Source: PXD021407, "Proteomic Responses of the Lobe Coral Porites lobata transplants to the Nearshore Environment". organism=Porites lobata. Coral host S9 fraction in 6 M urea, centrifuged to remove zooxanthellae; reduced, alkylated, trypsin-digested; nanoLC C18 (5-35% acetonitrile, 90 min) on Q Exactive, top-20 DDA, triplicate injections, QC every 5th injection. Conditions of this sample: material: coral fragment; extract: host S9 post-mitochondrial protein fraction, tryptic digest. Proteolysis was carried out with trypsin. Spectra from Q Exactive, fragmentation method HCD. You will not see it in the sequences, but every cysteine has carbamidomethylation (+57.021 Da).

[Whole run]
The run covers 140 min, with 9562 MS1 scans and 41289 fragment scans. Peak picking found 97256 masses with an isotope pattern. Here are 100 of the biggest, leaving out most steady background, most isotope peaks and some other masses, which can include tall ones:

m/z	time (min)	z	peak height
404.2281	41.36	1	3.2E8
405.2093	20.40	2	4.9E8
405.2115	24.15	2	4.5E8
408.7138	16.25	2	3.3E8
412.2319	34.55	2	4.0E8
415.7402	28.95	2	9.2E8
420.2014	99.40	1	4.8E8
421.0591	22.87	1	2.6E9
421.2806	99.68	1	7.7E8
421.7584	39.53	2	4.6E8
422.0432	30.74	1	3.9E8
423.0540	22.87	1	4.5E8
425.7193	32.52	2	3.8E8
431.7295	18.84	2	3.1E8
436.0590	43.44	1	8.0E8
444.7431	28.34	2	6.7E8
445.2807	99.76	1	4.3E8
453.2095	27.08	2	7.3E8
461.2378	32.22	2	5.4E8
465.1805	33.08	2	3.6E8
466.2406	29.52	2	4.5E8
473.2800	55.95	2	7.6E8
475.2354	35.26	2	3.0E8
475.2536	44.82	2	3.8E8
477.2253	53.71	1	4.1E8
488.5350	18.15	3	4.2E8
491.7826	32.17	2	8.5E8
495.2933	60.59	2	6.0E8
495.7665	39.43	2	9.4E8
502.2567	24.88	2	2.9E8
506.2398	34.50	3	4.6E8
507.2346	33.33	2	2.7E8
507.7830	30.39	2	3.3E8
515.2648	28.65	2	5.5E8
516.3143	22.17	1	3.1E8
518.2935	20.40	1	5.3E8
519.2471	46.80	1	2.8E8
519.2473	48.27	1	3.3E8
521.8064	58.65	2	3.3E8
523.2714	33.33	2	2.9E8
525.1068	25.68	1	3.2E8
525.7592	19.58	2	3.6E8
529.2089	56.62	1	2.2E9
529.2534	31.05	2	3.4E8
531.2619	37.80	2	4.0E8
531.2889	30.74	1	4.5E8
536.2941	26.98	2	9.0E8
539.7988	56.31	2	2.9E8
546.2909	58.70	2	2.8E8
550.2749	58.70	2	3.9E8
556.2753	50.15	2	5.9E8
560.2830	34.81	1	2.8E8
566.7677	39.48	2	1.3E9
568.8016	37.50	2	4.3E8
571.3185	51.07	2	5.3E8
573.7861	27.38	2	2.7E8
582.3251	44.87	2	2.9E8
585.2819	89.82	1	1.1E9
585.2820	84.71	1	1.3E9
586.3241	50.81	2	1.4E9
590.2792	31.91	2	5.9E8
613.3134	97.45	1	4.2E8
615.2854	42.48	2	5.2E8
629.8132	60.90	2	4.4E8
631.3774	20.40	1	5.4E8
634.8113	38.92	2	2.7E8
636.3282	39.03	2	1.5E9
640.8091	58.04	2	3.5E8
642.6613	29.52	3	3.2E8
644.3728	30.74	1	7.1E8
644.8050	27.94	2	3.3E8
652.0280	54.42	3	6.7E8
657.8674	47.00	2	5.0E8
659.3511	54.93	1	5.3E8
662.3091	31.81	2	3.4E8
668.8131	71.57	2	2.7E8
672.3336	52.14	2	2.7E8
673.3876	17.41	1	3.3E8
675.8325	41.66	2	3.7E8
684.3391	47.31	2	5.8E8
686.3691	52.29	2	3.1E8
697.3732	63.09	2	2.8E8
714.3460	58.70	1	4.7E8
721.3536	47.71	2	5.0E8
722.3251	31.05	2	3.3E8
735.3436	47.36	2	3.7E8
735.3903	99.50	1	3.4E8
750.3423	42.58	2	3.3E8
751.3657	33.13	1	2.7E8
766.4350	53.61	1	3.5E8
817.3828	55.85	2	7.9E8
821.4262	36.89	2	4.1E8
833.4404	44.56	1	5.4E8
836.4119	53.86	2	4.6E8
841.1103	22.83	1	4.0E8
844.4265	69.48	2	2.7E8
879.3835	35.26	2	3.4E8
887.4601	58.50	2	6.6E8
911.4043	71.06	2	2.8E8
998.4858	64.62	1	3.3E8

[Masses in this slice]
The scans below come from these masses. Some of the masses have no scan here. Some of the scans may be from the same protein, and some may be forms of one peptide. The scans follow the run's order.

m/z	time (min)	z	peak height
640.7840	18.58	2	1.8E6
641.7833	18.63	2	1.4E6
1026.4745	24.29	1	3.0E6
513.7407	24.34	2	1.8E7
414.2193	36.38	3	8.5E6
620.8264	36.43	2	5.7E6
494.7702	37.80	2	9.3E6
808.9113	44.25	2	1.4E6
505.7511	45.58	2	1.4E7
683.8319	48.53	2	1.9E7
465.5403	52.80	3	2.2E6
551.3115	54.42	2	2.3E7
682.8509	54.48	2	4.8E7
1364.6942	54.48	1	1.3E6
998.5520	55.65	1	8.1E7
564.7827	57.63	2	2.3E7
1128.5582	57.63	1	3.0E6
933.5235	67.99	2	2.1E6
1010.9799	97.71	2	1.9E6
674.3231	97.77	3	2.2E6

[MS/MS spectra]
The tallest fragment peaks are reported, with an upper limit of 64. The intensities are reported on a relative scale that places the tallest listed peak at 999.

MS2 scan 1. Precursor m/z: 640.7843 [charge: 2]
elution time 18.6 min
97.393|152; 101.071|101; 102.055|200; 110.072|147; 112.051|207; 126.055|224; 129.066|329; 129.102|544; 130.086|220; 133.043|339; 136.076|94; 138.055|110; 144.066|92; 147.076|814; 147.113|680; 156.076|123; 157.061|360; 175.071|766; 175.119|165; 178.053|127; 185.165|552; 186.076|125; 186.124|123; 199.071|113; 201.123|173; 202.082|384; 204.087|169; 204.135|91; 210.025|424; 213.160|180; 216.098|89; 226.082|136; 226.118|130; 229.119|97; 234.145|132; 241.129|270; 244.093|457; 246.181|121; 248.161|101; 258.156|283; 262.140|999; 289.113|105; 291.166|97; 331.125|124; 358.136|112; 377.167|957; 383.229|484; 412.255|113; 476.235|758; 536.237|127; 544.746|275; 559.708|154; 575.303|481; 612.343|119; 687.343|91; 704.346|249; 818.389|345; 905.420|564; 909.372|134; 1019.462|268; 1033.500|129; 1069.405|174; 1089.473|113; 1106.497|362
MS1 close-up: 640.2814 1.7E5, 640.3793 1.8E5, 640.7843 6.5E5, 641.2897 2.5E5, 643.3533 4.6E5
Peak labels: 147.11 y1, 262.14 y2, 377.17 y3, 476.24 y4, 575.30 y5, 704.35 y6, 818.39 y7, 905.42 y8, 1019.46 y9, 1106.50 y10, 175.07 b2, 129.10 y1-H2O, 130.09 y1-NH3, 1089.47 y10-NH3, 544.75 y10-H2O^2, 157.06 b2-H2O, 244.09 b3-H2O, 358.14 b4-H2O, 147.08 a2, 201.12 int EV-CO, 202.08 int SN, 229.12 int EV, 289.11 int SSN, 331.13 int SNE, 102.06 imm(E)
Hits:
#1 SSSNSNEVVDDK	almost certain, 99%
Source protein: non-specific serine/threonine protein kinase (PLOB_00037456, A0ABN8P5K6)

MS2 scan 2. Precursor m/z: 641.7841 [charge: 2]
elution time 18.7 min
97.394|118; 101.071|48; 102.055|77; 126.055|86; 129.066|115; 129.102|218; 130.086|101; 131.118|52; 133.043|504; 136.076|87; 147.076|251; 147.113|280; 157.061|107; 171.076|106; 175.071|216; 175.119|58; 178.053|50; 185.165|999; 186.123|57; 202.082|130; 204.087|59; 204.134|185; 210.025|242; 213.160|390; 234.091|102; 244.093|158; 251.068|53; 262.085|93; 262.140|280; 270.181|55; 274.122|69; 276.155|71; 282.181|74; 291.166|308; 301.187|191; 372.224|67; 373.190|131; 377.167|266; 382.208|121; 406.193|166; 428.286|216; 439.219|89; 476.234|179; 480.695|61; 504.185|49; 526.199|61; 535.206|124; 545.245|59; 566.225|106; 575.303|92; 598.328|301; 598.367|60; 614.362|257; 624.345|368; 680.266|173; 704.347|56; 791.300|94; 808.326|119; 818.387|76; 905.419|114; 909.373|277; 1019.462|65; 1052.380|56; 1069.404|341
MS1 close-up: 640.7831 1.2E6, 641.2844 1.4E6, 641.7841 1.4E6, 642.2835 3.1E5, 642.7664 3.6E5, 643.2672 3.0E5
Peak labels: 147.11 y1, 262.14 y2, 377.17 y3, 476.23 y4, 575.30 y5, 704.35 y6, 818.39 y7, 905.42 y8, 1019.46 y9, 175.07 b2, 129.10 y1-H2O, 130.09 y1-NH3, 157.06 b2-H2O, 244.09 b3-H2O, 147.08 a2, 102.06 imm(E)
Hits:
#1 SSSNSNEVVDDK with an M+2 precursor	highly likely, 90%
Source protein: non-specific serine/threonine protein kinase (PLOB_00037456, A0ABN8P5K6)

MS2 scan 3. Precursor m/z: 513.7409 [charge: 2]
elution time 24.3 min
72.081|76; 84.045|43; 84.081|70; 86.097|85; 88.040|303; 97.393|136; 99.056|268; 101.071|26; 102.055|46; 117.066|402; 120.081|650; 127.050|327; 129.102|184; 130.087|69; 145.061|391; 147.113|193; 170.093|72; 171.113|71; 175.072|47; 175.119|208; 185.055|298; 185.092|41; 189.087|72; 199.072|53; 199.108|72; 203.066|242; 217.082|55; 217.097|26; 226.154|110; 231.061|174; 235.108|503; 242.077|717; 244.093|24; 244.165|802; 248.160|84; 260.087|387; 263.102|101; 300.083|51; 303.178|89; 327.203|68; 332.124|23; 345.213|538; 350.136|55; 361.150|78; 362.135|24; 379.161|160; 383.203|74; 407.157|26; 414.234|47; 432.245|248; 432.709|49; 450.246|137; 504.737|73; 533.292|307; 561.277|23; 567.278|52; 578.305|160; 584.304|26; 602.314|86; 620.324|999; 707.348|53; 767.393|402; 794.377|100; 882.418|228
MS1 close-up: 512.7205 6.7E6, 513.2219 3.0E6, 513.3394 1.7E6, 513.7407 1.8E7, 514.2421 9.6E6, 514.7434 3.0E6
Peak labels: 147.11 y1, 248.16 y2, 345.21 y3, 432.25 y4, 533.29 y5, 620.32 y6, 767.39 y7, 882.42 y8, 145.06 b2, 260.09 b3, 407.16 b4, 129.10 y1-H2O, 130.09 y1-NH3, 327.20 y3-H2O, 414.23 y4-H2O, 602.31 y6-H2O, 432.71 y8-H2O^2, 127.05 b2-H2O, 242.08 b3-H2O, 117.07 a2, 379.16 a4, 504.74 precursor-H2O^2, 171.11 int PT-CO, 175.07 int SD-CO, 185.06 int SD-H2O, 185.09 int SP, 189.09 int ST, 199.11 int PT, 203.07 int SD, 217.10 int FS-H2O, 235.11 int FS, 263.10 int DF, 332.12 int SDF-H2O, 350.14 int SDF, 84.08 imm(K-NH3), 88.04 imm(D), 120.08 imm(F)
Hits:
#1 GSDFSTSPTK	almost certain, 99%
Source protein: phenylalanine--tRNA ligase (PLOB_00012178, A0ABN8QZA1)

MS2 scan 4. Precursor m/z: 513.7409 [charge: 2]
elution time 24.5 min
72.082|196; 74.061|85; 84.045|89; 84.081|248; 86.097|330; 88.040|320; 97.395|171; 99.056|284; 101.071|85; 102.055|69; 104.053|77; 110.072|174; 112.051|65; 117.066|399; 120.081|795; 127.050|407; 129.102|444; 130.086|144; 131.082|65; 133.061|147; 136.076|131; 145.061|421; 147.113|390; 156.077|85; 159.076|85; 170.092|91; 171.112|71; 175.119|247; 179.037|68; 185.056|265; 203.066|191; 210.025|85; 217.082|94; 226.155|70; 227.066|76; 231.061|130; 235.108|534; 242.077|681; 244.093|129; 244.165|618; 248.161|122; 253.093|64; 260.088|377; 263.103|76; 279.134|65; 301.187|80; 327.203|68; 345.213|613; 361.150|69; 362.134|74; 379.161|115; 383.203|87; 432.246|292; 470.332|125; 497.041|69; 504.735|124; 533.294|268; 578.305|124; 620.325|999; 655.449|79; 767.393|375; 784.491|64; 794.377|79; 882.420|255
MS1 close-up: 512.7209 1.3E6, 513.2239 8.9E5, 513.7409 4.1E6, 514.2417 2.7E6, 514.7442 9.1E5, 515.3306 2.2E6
Same precursor as scan 3 and at about the same time. Shared peaks include that scan's y1, y2, y3, y4, y5, y6, y7 and y8.
Peak labels: 147.11 y1, 248.16 y2, 345.21 y3, 432.25 y4, 533.29 y5, 620.33 y6, 767.39 y7, 882.42 y8, 145.06 b2, 260.09 b3, 129.10 y1-H2O, 130.09 y1-NH3, 327.20 y3-H2O, 127.05 b2-H2O, 242.08 b3-H2O, 117.07 a2, 504.74 precursor-H2O^2, 185.06 int SD-H2O, 203.07 int SD, 235.11 int FS, 263.10 int DF, 74.06 imm(T), 84.08 imm(K-NH3), 88.04 imm(D), 120.08 imm(F)
Hits:
#1 GSDFSTSPTK	almost certain, 99%
Source protein: phenylalanine--tRNA ligase (PLOB_00012178, A0ABN8QZA1)

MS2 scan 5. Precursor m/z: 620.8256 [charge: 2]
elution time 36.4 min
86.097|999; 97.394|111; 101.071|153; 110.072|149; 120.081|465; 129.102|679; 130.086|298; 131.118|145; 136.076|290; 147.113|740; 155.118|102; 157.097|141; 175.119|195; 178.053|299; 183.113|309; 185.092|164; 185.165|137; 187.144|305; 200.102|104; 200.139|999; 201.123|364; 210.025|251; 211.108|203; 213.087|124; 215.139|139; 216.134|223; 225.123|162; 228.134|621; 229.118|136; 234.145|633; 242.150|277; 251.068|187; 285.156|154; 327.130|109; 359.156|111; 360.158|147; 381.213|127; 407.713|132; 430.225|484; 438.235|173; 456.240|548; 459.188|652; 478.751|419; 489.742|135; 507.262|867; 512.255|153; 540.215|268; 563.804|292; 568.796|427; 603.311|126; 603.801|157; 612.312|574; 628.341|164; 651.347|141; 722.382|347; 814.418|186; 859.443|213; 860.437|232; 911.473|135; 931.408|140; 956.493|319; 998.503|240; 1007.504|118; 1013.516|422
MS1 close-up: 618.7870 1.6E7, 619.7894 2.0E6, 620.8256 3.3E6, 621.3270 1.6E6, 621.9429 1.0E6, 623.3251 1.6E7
Peak labels: 147.11 y1, 234.15 y2, 381.21 y3, 438.24 y4, 651.35 y6, 722.38 y7, 859.44 y8, 430.23 y8^2, 956.49 y9, 478.75 y9^2, 1013.52 y10, 507.26 y10^2, 563.80 y11^2, 228.13 b2, 285.16 b3, 860.44 b9, 1007.50 b10, 129.10 y1-H2O, 130.09 y1-NH3, 216.13 y2-H2O, 211.11 b2-NH3, 200.14 a2, 612.31 precursor-NH3^2, 157.10 int VG, 86.10 imm(L/I), 110.07 imm(H), 120.08 imm(F)
Hits:
#1 NLGPHANVGFSK	almost certain, 99%
Source protein: phenylalanine--tRNA ligase (PLOB_00012178, A0ABN8QZA1)

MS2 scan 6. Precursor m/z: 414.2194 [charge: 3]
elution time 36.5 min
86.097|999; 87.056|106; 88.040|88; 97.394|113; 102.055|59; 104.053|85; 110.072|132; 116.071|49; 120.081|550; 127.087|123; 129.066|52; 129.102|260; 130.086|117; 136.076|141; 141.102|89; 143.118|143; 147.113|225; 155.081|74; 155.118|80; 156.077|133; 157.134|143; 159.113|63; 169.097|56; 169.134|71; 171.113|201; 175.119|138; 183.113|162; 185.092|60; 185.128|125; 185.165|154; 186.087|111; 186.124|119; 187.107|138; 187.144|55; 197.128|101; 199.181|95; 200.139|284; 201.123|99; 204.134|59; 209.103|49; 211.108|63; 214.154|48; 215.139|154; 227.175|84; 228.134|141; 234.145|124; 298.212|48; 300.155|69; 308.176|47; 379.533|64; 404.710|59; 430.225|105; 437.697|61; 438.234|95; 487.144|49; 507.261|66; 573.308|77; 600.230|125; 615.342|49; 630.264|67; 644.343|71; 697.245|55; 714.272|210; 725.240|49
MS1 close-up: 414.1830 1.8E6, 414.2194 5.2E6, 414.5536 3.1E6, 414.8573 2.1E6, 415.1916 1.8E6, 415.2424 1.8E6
The same neutral mass as scan 5, at another charge and at about the same time. Shared peaks include that scan's b2, y1, y2, y4, y8^2 and y10^2.
Peak labels: 147.11 y1, 234.15 y2, 438.23 y4, 430.23 y8^2, 507.26 y10^2, 228.13 b2, 129.10 y1-H2O, 130.09 y1-NH3, 211.11 b2-NH3, 87.06 a1, 200.14 a2, 86.10 imm(L/I), 110.07 imm(H), 120.08 imm(F)
Hits:
#1 NLGPHANVGFSK	highly likely, 90%
Source protein: phenylalanine--tRNA ligase (PLOB_00012178, A0ABN8QZA1)

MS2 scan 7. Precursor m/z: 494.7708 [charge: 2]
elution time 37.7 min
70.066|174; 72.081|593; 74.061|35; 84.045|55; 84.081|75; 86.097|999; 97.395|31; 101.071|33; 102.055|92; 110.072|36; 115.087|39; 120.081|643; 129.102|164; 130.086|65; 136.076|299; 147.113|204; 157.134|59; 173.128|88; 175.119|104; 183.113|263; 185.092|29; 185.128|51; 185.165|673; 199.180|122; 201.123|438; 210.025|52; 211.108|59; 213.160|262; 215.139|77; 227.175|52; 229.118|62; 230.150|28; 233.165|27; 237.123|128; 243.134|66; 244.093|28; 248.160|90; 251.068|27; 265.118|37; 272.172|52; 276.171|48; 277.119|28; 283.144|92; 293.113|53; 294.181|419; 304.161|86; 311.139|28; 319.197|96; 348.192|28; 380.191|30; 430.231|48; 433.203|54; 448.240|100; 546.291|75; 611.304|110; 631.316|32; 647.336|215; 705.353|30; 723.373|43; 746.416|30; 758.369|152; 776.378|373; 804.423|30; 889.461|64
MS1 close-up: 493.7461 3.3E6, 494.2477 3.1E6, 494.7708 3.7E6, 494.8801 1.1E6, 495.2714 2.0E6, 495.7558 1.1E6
Peak labels: 175.12 y1, 304.16 y2, 433.20 y3, 546.29 y4, 647.34 y5, 776.38 y6, 889.46 y7, 213.16 b2, 758.37 y6-H2O, 185.17 a2, 215.14 int TL, 243.13 int LE, 72.08 imm(V), 74.06 imm(T), 84.05 imm(E-H2O), 86.10 imm(L/I), 102.06 imm(E)
Hits:
#1 VLETLEER	highly likely, 95%
#2 VIETQAEAK	less likely, 5%
Different peptides fit this precursor.
Source protein: phenylalanine--tRNA ligase (PLOB_00012178, A0ABN8QZA1)

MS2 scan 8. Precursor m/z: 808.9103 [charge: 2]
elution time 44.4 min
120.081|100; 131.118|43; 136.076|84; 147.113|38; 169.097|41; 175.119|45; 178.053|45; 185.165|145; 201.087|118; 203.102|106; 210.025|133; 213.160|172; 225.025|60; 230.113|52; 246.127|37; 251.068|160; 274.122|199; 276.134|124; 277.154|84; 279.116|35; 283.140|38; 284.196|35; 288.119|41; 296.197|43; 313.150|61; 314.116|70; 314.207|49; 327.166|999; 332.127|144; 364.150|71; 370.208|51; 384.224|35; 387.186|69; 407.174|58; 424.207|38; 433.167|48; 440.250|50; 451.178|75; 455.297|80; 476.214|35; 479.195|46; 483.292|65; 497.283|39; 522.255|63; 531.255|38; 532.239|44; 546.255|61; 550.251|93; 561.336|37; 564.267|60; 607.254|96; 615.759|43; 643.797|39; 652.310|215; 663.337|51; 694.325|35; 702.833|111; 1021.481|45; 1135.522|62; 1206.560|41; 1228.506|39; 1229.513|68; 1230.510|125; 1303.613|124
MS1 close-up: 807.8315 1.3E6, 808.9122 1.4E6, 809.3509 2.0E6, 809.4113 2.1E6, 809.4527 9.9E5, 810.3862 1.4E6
Peak labels: 175.12 y1, 561.34 y5, 1021.48 y9, 1135.52 y10, 1206.56 y11, 1303.61 y12, 652.31 y12^2, 702.83 y13^2, 213.16 b2, 314.21 b3, 643.80 y12-NH3^2, 694.33 y13-NH3^2, 296.20 b3-H2O, 185.17 a2, 283.14 int PAN
Hits:
#1 VITPANSEEDLSVSR	almost certain, 99%
Source protein: CBM21 domain-containing protein (PLOB_00040179, A0ABN8P9W1)

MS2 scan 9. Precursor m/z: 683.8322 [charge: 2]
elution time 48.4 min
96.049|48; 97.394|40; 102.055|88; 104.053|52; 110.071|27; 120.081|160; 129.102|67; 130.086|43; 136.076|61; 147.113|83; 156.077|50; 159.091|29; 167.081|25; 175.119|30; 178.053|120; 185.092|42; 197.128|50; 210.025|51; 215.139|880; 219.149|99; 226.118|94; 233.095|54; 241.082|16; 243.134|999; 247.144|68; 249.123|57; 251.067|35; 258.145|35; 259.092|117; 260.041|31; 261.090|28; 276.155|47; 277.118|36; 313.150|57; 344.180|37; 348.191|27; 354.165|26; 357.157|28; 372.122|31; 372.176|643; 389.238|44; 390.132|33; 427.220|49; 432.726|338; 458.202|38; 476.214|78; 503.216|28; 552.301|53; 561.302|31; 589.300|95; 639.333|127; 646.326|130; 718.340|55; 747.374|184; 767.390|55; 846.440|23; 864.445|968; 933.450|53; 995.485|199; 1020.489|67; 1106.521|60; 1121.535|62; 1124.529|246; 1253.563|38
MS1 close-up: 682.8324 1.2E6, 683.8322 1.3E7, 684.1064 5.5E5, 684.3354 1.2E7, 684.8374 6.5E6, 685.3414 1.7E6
Peak labels: 147.11 y1, 276.16 y2, 389.24 y3, 552.30 y4, 639.33 y5, 767.39 y6, 864.45 y7, 432.73 y7^2, 995.49 y8, 1124.53 y9, 1253.56 y10, 243.13 b2, 372.18 b3, 503.22 b4, 129.10 y1-H2O, 130.09 y1-NH3, 258.15 y2-H2O, 846.44 y7-H2O, 1106.52 y9-H2O, 354.17 b3-H2O, 215.14 a2, 344.18 a3, 226.12 int PQ, 233.10 int EM-CO, 241.08 int EE-H2O, 259.09 int EE, 261.09 int EM, 313.15 int PQS, 357.16 int MPQ, 372.12 int EEM-H2O, 390.13 int EEM, 476.21 int PQSY, 589.30 int PQSYI, 718.34 int PQSYIE, 102.06 imm(E), 104.05 imm(M), 136.08 imm(Y)
Hits:
#1 LEEMPQSYIEK	almost certain, 99%
Source protein: phenylalanine--tRNA ligase (PLOB_00012178, A0ABN8QZA1)
Likely also present: VFTSWTGGGAAASR/2 at m/z 684.34, with 175.12 y1, 247.14 b2, 348.19 b3, 646.33 y8, 747.37 y9, 933.45 y10, 1020.49 y11, 1121.54 y12

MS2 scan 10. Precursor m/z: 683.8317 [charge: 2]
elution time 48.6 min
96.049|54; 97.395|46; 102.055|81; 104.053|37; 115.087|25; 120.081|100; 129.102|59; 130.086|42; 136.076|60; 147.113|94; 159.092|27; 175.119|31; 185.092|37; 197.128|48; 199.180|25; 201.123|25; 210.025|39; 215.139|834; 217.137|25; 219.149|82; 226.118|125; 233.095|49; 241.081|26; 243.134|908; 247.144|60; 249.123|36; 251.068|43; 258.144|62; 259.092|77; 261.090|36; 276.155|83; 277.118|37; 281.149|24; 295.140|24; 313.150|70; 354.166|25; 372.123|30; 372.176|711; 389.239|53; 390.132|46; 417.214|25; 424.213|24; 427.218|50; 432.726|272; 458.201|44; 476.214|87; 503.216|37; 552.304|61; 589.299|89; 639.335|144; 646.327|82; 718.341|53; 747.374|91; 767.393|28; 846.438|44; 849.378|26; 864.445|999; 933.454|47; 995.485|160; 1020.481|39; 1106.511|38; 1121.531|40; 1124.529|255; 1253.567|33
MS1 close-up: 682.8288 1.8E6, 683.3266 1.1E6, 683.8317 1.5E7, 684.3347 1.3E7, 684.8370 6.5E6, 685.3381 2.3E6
Same precursor as scan 9 and at about the same time. The peaks in common include scan 9's y4, y5, y6, y7, y7^2, y8, y9 and y10.
Peak labels: 147.11 y1, 276.16 y2, 389.24 y3, 552.30 y4, 639.34 y5, 767.39 y6, 864.45 y7, 432.73 y7^2, 995.49 y8, 1124.53 y9, 1253.57 y10, 243.13 b2, 372.18 b3, 503.22 b4, 129.10 y1-H2O, 130.09 y1-NH3, 258.14 y2-H2O, 846.44 y7-H2O, 424.21 y7-NH3^2, 1106.51 y9-H2O, 354.17 b3-H2O, 215.14 a2, 226.12 int PQ, 233.10 int EM-CO, 241.08 int EE-H2O, 259.09 int EE, 261.09 int EM, 295.14 int PQS-H2O, 313.15 int PQS, 372.12 int EEM-H2O, 390.13 int EEM, 476.21 int PQSY, 589.30 int PQSYI, 718.34 int PQSYIE, 102.06 imm(E), 104.05 imm(M), 136.08 imm(Y)
Hits:
#1 LEEMPQSYIEK	almost certain, 99%
Source protein: phenylalanine--tRNA ligase (PLOB_00012178, A0ABN8QZA1)
Likely also present: VFTSWTGGGAAASR/2 at m/z 684.34, with 175.12 y1, 247.14 b2, 646.33 y8, 747.37 y9, 933.45 y10, 1020.48 y11, 1121.53 y12

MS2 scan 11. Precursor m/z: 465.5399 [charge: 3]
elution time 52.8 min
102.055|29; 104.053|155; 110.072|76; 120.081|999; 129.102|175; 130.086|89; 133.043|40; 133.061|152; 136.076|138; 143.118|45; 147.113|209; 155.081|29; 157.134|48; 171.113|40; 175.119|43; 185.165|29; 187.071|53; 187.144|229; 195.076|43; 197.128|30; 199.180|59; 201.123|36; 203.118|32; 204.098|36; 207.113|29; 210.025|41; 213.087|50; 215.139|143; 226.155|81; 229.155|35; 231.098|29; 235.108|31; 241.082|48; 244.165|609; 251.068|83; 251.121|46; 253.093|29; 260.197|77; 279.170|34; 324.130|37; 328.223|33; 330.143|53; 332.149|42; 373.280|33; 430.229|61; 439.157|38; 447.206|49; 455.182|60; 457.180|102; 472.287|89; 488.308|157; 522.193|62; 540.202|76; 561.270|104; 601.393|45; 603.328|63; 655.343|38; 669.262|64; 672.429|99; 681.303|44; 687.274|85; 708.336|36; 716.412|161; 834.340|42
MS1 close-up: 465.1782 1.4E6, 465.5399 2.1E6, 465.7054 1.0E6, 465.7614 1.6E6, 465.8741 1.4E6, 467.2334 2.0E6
Peak labels: 147.11 y1, 244.17 y2, 430.23 y4, 561.27 y5, 708.34 y6, 187.07 b2, 324.13 b3, 439.16 b4, 540.20 b5, 687.27 b6, 834.34 b7, 129.10 y1-H2O, 130.09 y1-NH3, 226.16 y2-H2O, 522.19 b5-H2O, 669.26 b6-H2O, 213.09 int DP, 253.09 int HD, 104.05 imm(M), 110.07 imm(H), 120.08 imm(F)
Hits:
#1 DAHDTFFMADPK	almost certain, 99%
Source protein: phenylalanine--tRNA ligase (PLOB_00012178, A0ABN8QZA1)

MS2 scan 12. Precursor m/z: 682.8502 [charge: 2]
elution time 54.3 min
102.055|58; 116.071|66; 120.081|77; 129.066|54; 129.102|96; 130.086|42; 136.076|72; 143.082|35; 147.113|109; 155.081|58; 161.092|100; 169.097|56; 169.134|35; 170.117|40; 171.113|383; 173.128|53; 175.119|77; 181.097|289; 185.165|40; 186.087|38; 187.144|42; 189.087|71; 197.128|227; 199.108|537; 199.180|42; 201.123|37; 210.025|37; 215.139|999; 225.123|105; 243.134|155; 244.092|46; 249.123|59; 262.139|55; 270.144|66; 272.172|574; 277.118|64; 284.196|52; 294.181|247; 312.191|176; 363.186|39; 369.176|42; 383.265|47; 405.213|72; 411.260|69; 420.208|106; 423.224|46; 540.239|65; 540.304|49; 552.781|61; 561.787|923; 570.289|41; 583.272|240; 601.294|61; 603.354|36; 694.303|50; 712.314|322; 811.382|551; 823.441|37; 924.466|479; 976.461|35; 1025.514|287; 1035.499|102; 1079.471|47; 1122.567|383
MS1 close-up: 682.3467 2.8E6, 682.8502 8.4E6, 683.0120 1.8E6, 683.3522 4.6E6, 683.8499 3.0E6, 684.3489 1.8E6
Peak labels: 147.11 y1, 262.14 y2, 363.19 y3, 420.21 y4, 583.27 y5, 712.31 y6, 811.38 y7, 924.47 y8, 1025.51 y9, 1122.57 y10, 561.79 y10^2, 243.13 b2, 129.10 y1-H2O, 130.09 y1-NH3, 694.30 y6-H2O, 552.78 y10-H2O^2, 225.12 b2-H2O, 423.22 b4-H2O, 102.06 a1, 215.14 a2, 312.19 a3, 171.11 int PT-CO, 181.10 int PT-H2O, 199.11 int PT, 411.26 int PTIV, 540.30 int PTIVE, 136.08 imm(Y)
Hits:
#1 EIPTIVEYGTDK	almost certain, 99%
Source protein: Thioredoxin domain-containing protein 17 (PLOB_00017695, A0ABN8NI84)

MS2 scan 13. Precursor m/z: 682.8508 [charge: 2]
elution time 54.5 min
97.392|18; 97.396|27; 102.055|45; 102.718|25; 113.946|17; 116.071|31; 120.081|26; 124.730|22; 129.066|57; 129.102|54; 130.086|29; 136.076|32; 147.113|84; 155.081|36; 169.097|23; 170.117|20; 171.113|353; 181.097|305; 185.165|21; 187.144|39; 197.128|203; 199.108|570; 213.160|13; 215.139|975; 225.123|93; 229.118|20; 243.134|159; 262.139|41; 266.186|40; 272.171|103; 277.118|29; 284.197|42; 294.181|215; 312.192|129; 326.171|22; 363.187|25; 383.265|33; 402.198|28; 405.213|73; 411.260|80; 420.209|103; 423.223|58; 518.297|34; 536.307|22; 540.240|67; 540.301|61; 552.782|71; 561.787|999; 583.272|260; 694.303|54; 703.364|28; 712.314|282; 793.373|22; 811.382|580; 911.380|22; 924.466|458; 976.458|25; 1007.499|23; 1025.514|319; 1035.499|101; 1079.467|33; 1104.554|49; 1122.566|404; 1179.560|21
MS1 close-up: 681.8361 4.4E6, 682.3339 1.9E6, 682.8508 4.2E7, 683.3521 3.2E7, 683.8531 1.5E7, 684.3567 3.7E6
The same precursor as scan 12 and at about the same time. Recurring here: that scan's y4, y5, y6, y7, y8, y9, y10 and y10^2.
Peak labels: 147.11 y1, 262.14 y2, 363.19 y3, 420.21 y4, 583.27 y5, 712.31 y6, 811.38 y7, 924.47 y8, 1025.51 y9, 1122.57 y10, 561.79 y10^2, 243.13 b2, 129.10 y1-H2O, 130.09 y1-NH3, 402.20 y4-H2O, 694.30 y6-H2O, 793.37 y7-H2O, 1007.50 y9-H2O, 1104.55 y10-H2O, 552.78 y10-H2O^2, 225.12 b2-H2O, 423.22 b4-H2O, 536.31 b5-H2O, 102.06 a1, 215.14 a2, 312.19 a3, 171.11 int PT-CO, 181.10 int PT-H2O, 185.17 int IV-CO, 199.11 int PT, 213.16 int IV, 229.12 int VE, 411.26 int PTIV, 540.30 int PTIVE, 703.36 int PTIVEY, 136.08 imm(Y)
Hits:
#1 EIPTIVEYGTDK	almost certain, 99%
Source protein: Thioredoxin domain-containing protein 17 (PLOB_00017695, A0ABN8NI84)

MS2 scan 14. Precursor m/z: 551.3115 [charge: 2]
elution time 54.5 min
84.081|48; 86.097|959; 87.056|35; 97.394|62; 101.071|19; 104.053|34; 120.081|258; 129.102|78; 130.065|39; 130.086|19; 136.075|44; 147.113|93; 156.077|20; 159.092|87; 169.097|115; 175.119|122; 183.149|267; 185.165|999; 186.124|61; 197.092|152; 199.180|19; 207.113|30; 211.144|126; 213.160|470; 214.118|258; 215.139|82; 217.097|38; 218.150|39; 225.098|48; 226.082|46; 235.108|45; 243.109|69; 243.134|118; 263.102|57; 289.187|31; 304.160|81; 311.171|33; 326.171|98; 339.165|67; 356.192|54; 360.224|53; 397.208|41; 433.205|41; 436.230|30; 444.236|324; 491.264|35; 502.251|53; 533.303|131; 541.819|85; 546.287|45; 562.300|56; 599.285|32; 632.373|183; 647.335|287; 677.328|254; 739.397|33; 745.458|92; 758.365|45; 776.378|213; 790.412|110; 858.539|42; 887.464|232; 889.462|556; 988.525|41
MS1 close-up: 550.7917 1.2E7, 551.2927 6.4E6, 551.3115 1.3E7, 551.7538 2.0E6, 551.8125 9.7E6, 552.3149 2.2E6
Compared with scan 7, the neutral mass is about 113.08 Da heavier. Shared peaks include that scan's y1, y2, y3, y4, y5, y6 and y7.
Peak labels: 175.12 y1, 304.16 y2, 433.21 y3, 546.29 y4, 647.34 y5, 776.38 y6, 889.46 y7, 988.53 y8, 213.16 b2, 758.37 y6-H2O, 436.23 y7-H2O^2, 185.17 a2, 215.14 int TL, 243.13 int LE, 86.10 imm(L/I)
Hits:
#1 LVLETLEER	almost certain, 99%
Source protein: phenylalanine--tRNA ligase (PLOB_00012178, A0ABN8QZA1)
Likely also present: QNILSLKER/2 at m/z 550.82, with 243.11 b2, 356.19 b3, 632.37 y5, 745.46 y6, 858.54 y7

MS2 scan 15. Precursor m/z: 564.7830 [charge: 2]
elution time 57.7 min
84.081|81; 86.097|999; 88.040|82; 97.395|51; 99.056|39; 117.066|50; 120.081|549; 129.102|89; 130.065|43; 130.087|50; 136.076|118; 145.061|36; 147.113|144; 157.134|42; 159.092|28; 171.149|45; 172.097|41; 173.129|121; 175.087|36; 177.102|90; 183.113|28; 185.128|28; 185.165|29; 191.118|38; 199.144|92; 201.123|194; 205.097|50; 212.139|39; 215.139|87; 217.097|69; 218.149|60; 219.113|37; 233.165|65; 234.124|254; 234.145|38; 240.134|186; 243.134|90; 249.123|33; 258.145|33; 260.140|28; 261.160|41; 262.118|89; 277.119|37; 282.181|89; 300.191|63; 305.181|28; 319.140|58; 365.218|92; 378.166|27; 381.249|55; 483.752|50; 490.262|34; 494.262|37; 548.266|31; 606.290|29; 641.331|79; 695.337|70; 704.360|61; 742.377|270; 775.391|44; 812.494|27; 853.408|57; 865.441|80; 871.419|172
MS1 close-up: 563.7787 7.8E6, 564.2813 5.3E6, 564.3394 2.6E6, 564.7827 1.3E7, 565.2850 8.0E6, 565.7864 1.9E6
Peak labels: 147.11 y1, 218.15 y2, 365.22 y3, 494.26 y4, 641.33 y5, 742.38 y6, 871.42 y7, 145.06 b2, 258.15 b3, 129.10 y1-H2O, 130.09 y1-NH3, 201.12 y2-NH3, 853.41 y7-H2O, 483.75 y8-H2O^2, 240.13 b3-H2O, 117.07 a2, 191.12 int FA-CO, 215.14 int LE-CO, 219.11 int FA, 243.13 int LE, 249.12 int TF, 277.12 int FE, 378.17 int ETF, 84.08 imm(K-NH3), 86.10 imm(L/I), 120.08 imm(F)
Hits:
#1 GSLETFEFAK	almost certain, 99%
Source protein: phenylalanine--tRNA ligase (PLOB_00012178, A0ABN8QZA1)

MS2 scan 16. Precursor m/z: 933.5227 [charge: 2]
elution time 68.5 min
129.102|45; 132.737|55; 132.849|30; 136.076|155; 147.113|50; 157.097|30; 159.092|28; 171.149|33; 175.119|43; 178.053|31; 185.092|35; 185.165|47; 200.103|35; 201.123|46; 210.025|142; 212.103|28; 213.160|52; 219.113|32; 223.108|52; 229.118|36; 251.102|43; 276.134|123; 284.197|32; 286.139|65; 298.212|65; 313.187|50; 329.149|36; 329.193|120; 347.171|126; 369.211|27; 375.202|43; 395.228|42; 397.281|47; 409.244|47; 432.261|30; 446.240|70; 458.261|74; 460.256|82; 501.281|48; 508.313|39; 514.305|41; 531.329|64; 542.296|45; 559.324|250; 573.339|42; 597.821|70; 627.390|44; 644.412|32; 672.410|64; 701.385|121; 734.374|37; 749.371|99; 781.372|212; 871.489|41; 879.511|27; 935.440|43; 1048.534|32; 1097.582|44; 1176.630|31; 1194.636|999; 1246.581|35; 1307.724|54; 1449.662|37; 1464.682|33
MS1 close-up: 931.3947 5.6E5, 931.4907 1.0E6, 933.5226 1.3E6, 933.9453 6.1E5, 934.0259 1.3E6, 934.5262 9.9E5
Peak labels: 147.11 y1, 701.39 y6, 871.49 y8, 1097.58 y10, 1194.64 y11, 597.82 y11^2, 1307.72 y12, 213.16 b2, 559.32 b5, 672.41 b6, 129.10 y1-H2O, 458.26 y4-H2O, 1176.63 y11-H2O, 542.30 b5-NH3, 185.17 a2, 531.33 a5, 644.41 a6, 200.10 int QA, 276.13 int FQ, 313.19 int QAI, 347.17 int FQA, 375.20 int VFQ, 446.24 int VFQA, 460.26 int FQAI
Hits:
#1 LVFQAIPPEGLPQSEIK	highly likely, 90%
Source protein: phenylalanine--tRNA ligase (PLOB_00012178, A0ABN8QZA1)

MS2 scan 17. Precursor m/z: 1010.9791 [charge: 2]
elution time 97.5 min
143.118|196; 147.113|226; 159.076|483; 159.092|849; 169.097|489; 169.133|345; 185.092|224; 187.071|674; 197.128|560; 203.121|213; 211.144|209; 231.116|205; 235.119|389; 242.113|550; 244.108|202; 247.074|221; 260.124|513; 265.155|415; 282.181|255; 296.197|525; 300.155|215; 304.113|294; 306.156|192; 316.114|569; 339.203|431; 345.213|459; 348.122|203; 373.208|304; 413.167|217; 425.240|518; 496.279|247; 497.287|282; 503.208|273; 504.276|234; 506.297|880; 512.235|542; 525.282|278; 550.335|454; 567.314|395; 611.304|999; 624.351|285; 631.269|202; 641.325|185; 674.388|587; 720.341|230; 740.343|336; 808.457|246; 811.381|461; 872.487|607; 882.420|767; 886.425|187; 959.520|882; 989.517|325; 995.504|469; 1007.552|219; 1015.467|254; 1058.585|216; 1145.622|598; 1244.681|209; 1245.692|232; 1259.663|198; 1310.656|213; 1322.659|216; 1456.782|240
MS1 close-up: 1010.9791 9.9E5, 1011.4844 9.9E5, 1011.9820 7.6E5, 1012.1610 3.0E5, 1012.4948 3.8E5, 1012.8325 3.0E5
Peak labels: 265.16 y2, 187.07 b2, 316.11 b3, 413.17 b4, 512.24 b5, 611.30 b6, 740.34 b7, 811.38 b8, 882.42 b9, 995.50 b10, 1322.66 b13, 159.08 a2, 242.11 int AST-H2O, 260.12 int AST, 296.20 int PVV, 300.16 int VEA, 304.11 int STD, 348.12 int TDM, 425.24 int EPVV, 496.28 int PVVEA, 567.31 int PVVEAA
Hits:
#1 DAEPVVEAALQQASTDMVF	almost certain, 99%
Source protein: Thioredoxin domain-containing protein 17 (PLOB_00017695, A0ABN8NI84)

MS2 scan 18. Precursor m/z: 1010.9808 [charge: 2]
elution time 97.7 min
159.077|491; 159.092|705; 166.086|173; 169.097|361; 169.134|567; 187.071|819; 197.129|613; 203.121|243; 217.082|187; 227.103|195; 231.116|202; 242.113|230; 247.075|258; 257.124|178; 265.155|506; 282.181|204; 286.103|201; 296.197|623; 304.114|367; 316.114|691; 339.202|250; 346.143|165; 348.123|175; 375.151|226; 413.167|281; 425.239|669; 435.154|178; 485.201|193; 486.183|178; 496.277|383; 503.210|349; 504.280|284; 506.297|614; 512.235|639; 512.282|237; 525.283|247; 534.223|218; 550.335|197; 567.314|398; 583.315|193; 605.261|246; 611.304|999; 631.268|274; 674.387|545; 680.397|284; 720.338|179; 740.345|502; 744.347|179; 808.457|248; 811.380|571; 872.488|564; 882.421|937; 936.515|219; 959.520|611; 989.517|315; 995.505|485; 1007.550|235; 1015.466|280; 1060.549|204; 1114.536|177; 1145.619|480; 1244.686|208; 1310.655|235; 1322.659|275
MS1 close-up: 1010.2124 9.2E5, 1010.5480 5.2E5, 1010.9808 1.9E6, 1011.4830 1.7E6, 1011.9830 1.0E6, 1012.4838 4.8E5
Same precursor as scan 17 and at about the same time. The peaks in common include that scan's b5, b6, b7, b8, b9, b10, b13 and y2.
Peak labels: 166.09 y1, 265.16 y2, 187.07 b2, 316.11 b3, 413.17 b4, 512.24 b5, 611.30 b6, 740.35 b7, 811.38 b8, 882.42 b9, 995.51 b10, 1322.66 b13, 159.08 a2, 286.10 int STD-H2O, 296.20 int PVV, 304.11 int STD, 346.14 int DMV, 348.12 int TDM, 375.15 int ASTD, 425.24 int EPVV, 435.15 int STDM, 496.28 int PVVEA, 567.31 int PVVEAA
Hits:
#1 DAEPVVEAALQQASTDMVF	almost certain, 99%
Source protein: Thioredoxin domain-containing protein 17 (PLOB_00017695, A0ABN8NI84)

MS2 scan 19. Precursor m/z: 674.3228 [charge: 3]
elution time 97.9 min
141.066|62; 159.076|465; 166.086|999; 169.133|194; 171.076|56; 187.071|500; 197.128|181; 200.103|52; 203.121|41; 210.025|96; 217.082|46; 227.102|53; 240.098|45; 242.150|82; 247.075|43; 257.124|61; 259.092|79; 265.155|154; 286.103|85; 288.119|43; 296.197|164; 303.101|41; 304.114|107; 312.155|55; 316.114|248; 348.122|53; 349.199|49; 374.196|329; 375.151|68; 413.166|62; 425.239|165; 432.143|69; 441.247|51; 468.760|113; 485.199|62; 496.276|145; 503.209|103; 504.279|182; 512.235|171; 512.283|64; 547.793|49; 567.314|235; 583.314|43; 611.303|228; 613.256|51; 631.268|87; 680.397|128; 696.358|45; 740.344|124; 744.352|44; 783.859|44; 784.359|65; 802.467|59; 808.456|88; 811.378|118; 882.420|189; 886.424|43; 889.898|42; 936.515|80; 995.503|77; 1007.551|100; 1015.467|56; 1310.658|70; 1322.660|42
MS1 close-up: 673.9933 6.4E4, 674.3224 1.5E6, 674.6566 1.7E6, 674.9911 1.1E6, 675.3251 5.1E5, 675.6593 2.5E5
Same neutral mass as scan 18, at another charge and at about the same time. Recurring here: that scan's b6, b7, b8, b9, b10, b13, y1 and y2.
Peak labels: 166.09 y1, 265.16 y2, 187.07 b2, 316.11 b3, 413.17 b4, 512.24 b5, 611.30 b6, 740.34 b7, 811.38 b8, 882.42 b9, 995.50 b10, 1322.66 b13, 159.08 a2, 288.12 a3, 169.13 int PV-CO, 197.13 int PV, 200.10 int QA, 217.08 int TD, 227.10 int EP, 242.15 int LQ, 247.08 int DM, 257.12 int QQ, 286.10 int STD-H2O, 296.20 int PVV, 304.11 int STD, 348.12 int TDM, 375.15 int ASTD, 425.24 int EPVV, 441.25 int ALQQ, 496.28 int PVVEA, 567.31 int PVVEAA
Hits:
#1 DAEPVVEAALQQASTDMVF	almost certain, 99%
Source protein: Thioredoxin domain-containing protein 17 (PLOB_00017695, A0ABN8NI84)

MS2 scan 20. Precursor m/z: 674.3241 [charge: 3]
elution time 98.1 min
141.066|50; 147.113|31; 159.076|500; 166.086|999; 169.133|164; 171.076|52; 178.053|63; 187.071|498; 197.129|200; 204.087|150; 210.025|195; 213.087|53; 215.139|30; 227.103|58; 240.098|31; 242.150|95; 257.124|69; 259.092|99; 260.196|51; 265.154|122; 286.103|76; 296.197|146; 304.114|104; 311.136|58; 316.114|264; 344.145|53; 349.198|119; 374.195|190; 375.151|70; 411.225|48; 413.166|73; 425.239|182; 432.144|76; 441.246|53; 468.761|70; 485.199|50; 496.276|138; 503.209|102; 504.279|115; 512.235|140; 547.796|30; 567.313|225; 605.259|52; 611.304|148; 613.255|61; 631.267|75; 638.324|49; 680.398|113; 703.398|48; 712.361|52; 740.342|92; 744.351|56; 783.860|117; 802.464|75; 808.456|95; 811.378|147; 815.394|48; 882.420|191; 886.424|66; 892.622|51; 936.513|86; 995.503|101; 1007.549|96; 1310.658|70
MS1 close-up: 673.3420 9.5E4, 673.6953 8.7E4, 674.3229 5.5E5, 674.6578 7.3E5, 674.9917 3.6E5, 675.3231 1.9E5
The same neutral mass as scan 18, at another charge and at about the same time. Shared peaks include scan 18's b5, b6, b7, b8, b9, b10, y1 and y2.
Peak labels: 166.09 y1, 265.15 y2, 187.07 b2, 316.11 b3, 413.17 b4, 512.24 b5, 611.30 b6, 740.34 b7, 811.38 b8, 882.42 b9, 995.50 b10, 159.08 a2, 169.13 int PV-CO, 197.13 int PV, 227.10 int EP, 242.15 int LQ, 257.12 int QQ, 286.10 int STD-H2O, 296.20 int PVV, 304.11 int STD, 375.15 int ASTD, 425.24 int EPVV, 441.25 int ALQQ, 496.28 int PVVEA, 567.31 int PVVEAA
Hits:
#1 DAEPVVEAALQQASTDMVF	almost certain, 99%
Source protein: Thioredoxin domain-containing protein 17 (PLOB_00017695, A0ABN8NI84)

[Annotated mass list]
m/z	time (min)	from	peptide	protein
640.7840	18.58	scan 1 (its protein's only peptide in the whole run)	SSSNSNEVVDDK	non-specific serine/threonine protein kinase (A0ABN8P5K6) (rests on one peptide)
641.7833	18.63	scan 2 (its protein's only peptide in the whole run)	SSSNSNEVVDDK with an M+2 precursor	non-specific serine/threonine protein kinase (A0ABN8P5K6) (rests on one peptide)
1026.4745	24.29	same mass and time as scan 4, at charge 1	GSDFSTSPTK	phenylalanine--tRNA ligase (A0ABN8QZA1)
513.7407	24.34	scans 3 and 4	GSDFSTSPTK	phenylalanine--tRNA ligase (A0ABN8QZA1)
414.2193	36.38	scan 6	NLGPHANVGFSK	phenylalanine--tRNA ligase (A0ABN8QZA1)
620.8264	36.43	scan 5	NLGPHANVGFSK	phenylalanine--tRNA ligase (A0ABN8QZA1)
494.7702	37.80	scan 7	VLETLEER	phenylalanine--tRNA ligase (A0ABN8QZA1)
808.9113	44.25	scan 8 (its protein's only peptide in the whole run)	VITPANSEEDLSVSR	CBM21 domain-containing protein (A0ABN8P9W1) (rests on one peptide)
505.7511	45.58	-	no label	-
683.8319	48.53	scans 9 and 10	LEEMPQSYIEK	phenylalanine--tRNA ligase (A0ABN8QZA1)
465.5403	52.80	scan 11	DAHDTFFMADPK	phenylalanine--tRNA ligase (A0ABN8QZA1)
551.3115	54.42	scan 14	LVLETLEER	phenylalanine--tRNA ligase (A0ABN8QZA1)
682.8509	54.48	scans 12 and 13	EIPTIVEYGTDK	Thioredoxin domain-containing protein 17 (A0ABN8NI84)
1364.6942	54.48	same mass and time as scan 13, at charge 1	EIPTIVEYGTDK	Thioredoxin domain-containing protein 17 (A0ABN8NI84)
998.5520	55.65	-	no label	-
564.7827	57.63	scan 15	GSLETFEFAK	phenylalanine--tRNA ligase (A0ABN8QZA1)
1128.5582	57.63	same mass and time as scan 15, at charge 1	GSLETFEFAK	phenylalanine--tRNA ligase (A0ABN8QZA1)
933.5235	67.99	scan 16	LVFQAIPPEGLPQSEIK	phenylalanine--tRNA ligase (A0ABN8QZA1)
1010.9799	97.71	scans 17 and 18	DAEPVVEAALQQASTDMVF	Thioredoxin domain-containing protein 17 (A0ABN8NI84)
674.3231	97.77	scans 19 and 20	DAEPVVEAALQQASTDMVF	Thioredoxin domain-containing protein 17 (A0ABN8NI84)

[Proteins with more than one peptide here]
- Scans 3, 4, 5, 6, 7, 9, 10, 11, 14, 15 and 16: 8 peptides of phenylalanine--tRNA ligase (PLOB_00012178, A0ABN8QZA1). These scans cover residues 9-27, 78-106, 178-187, 272-283 and 287-297 of its 500 residues.
- Scans 12, 13, 17, 18, 19 and 20: 2 peptides of Thioredoxin domain-containing protein 17 (PLOB_00017695, A0ABN8NI84). These scans cover residues 54-72 and 100-111 of its 130 residues.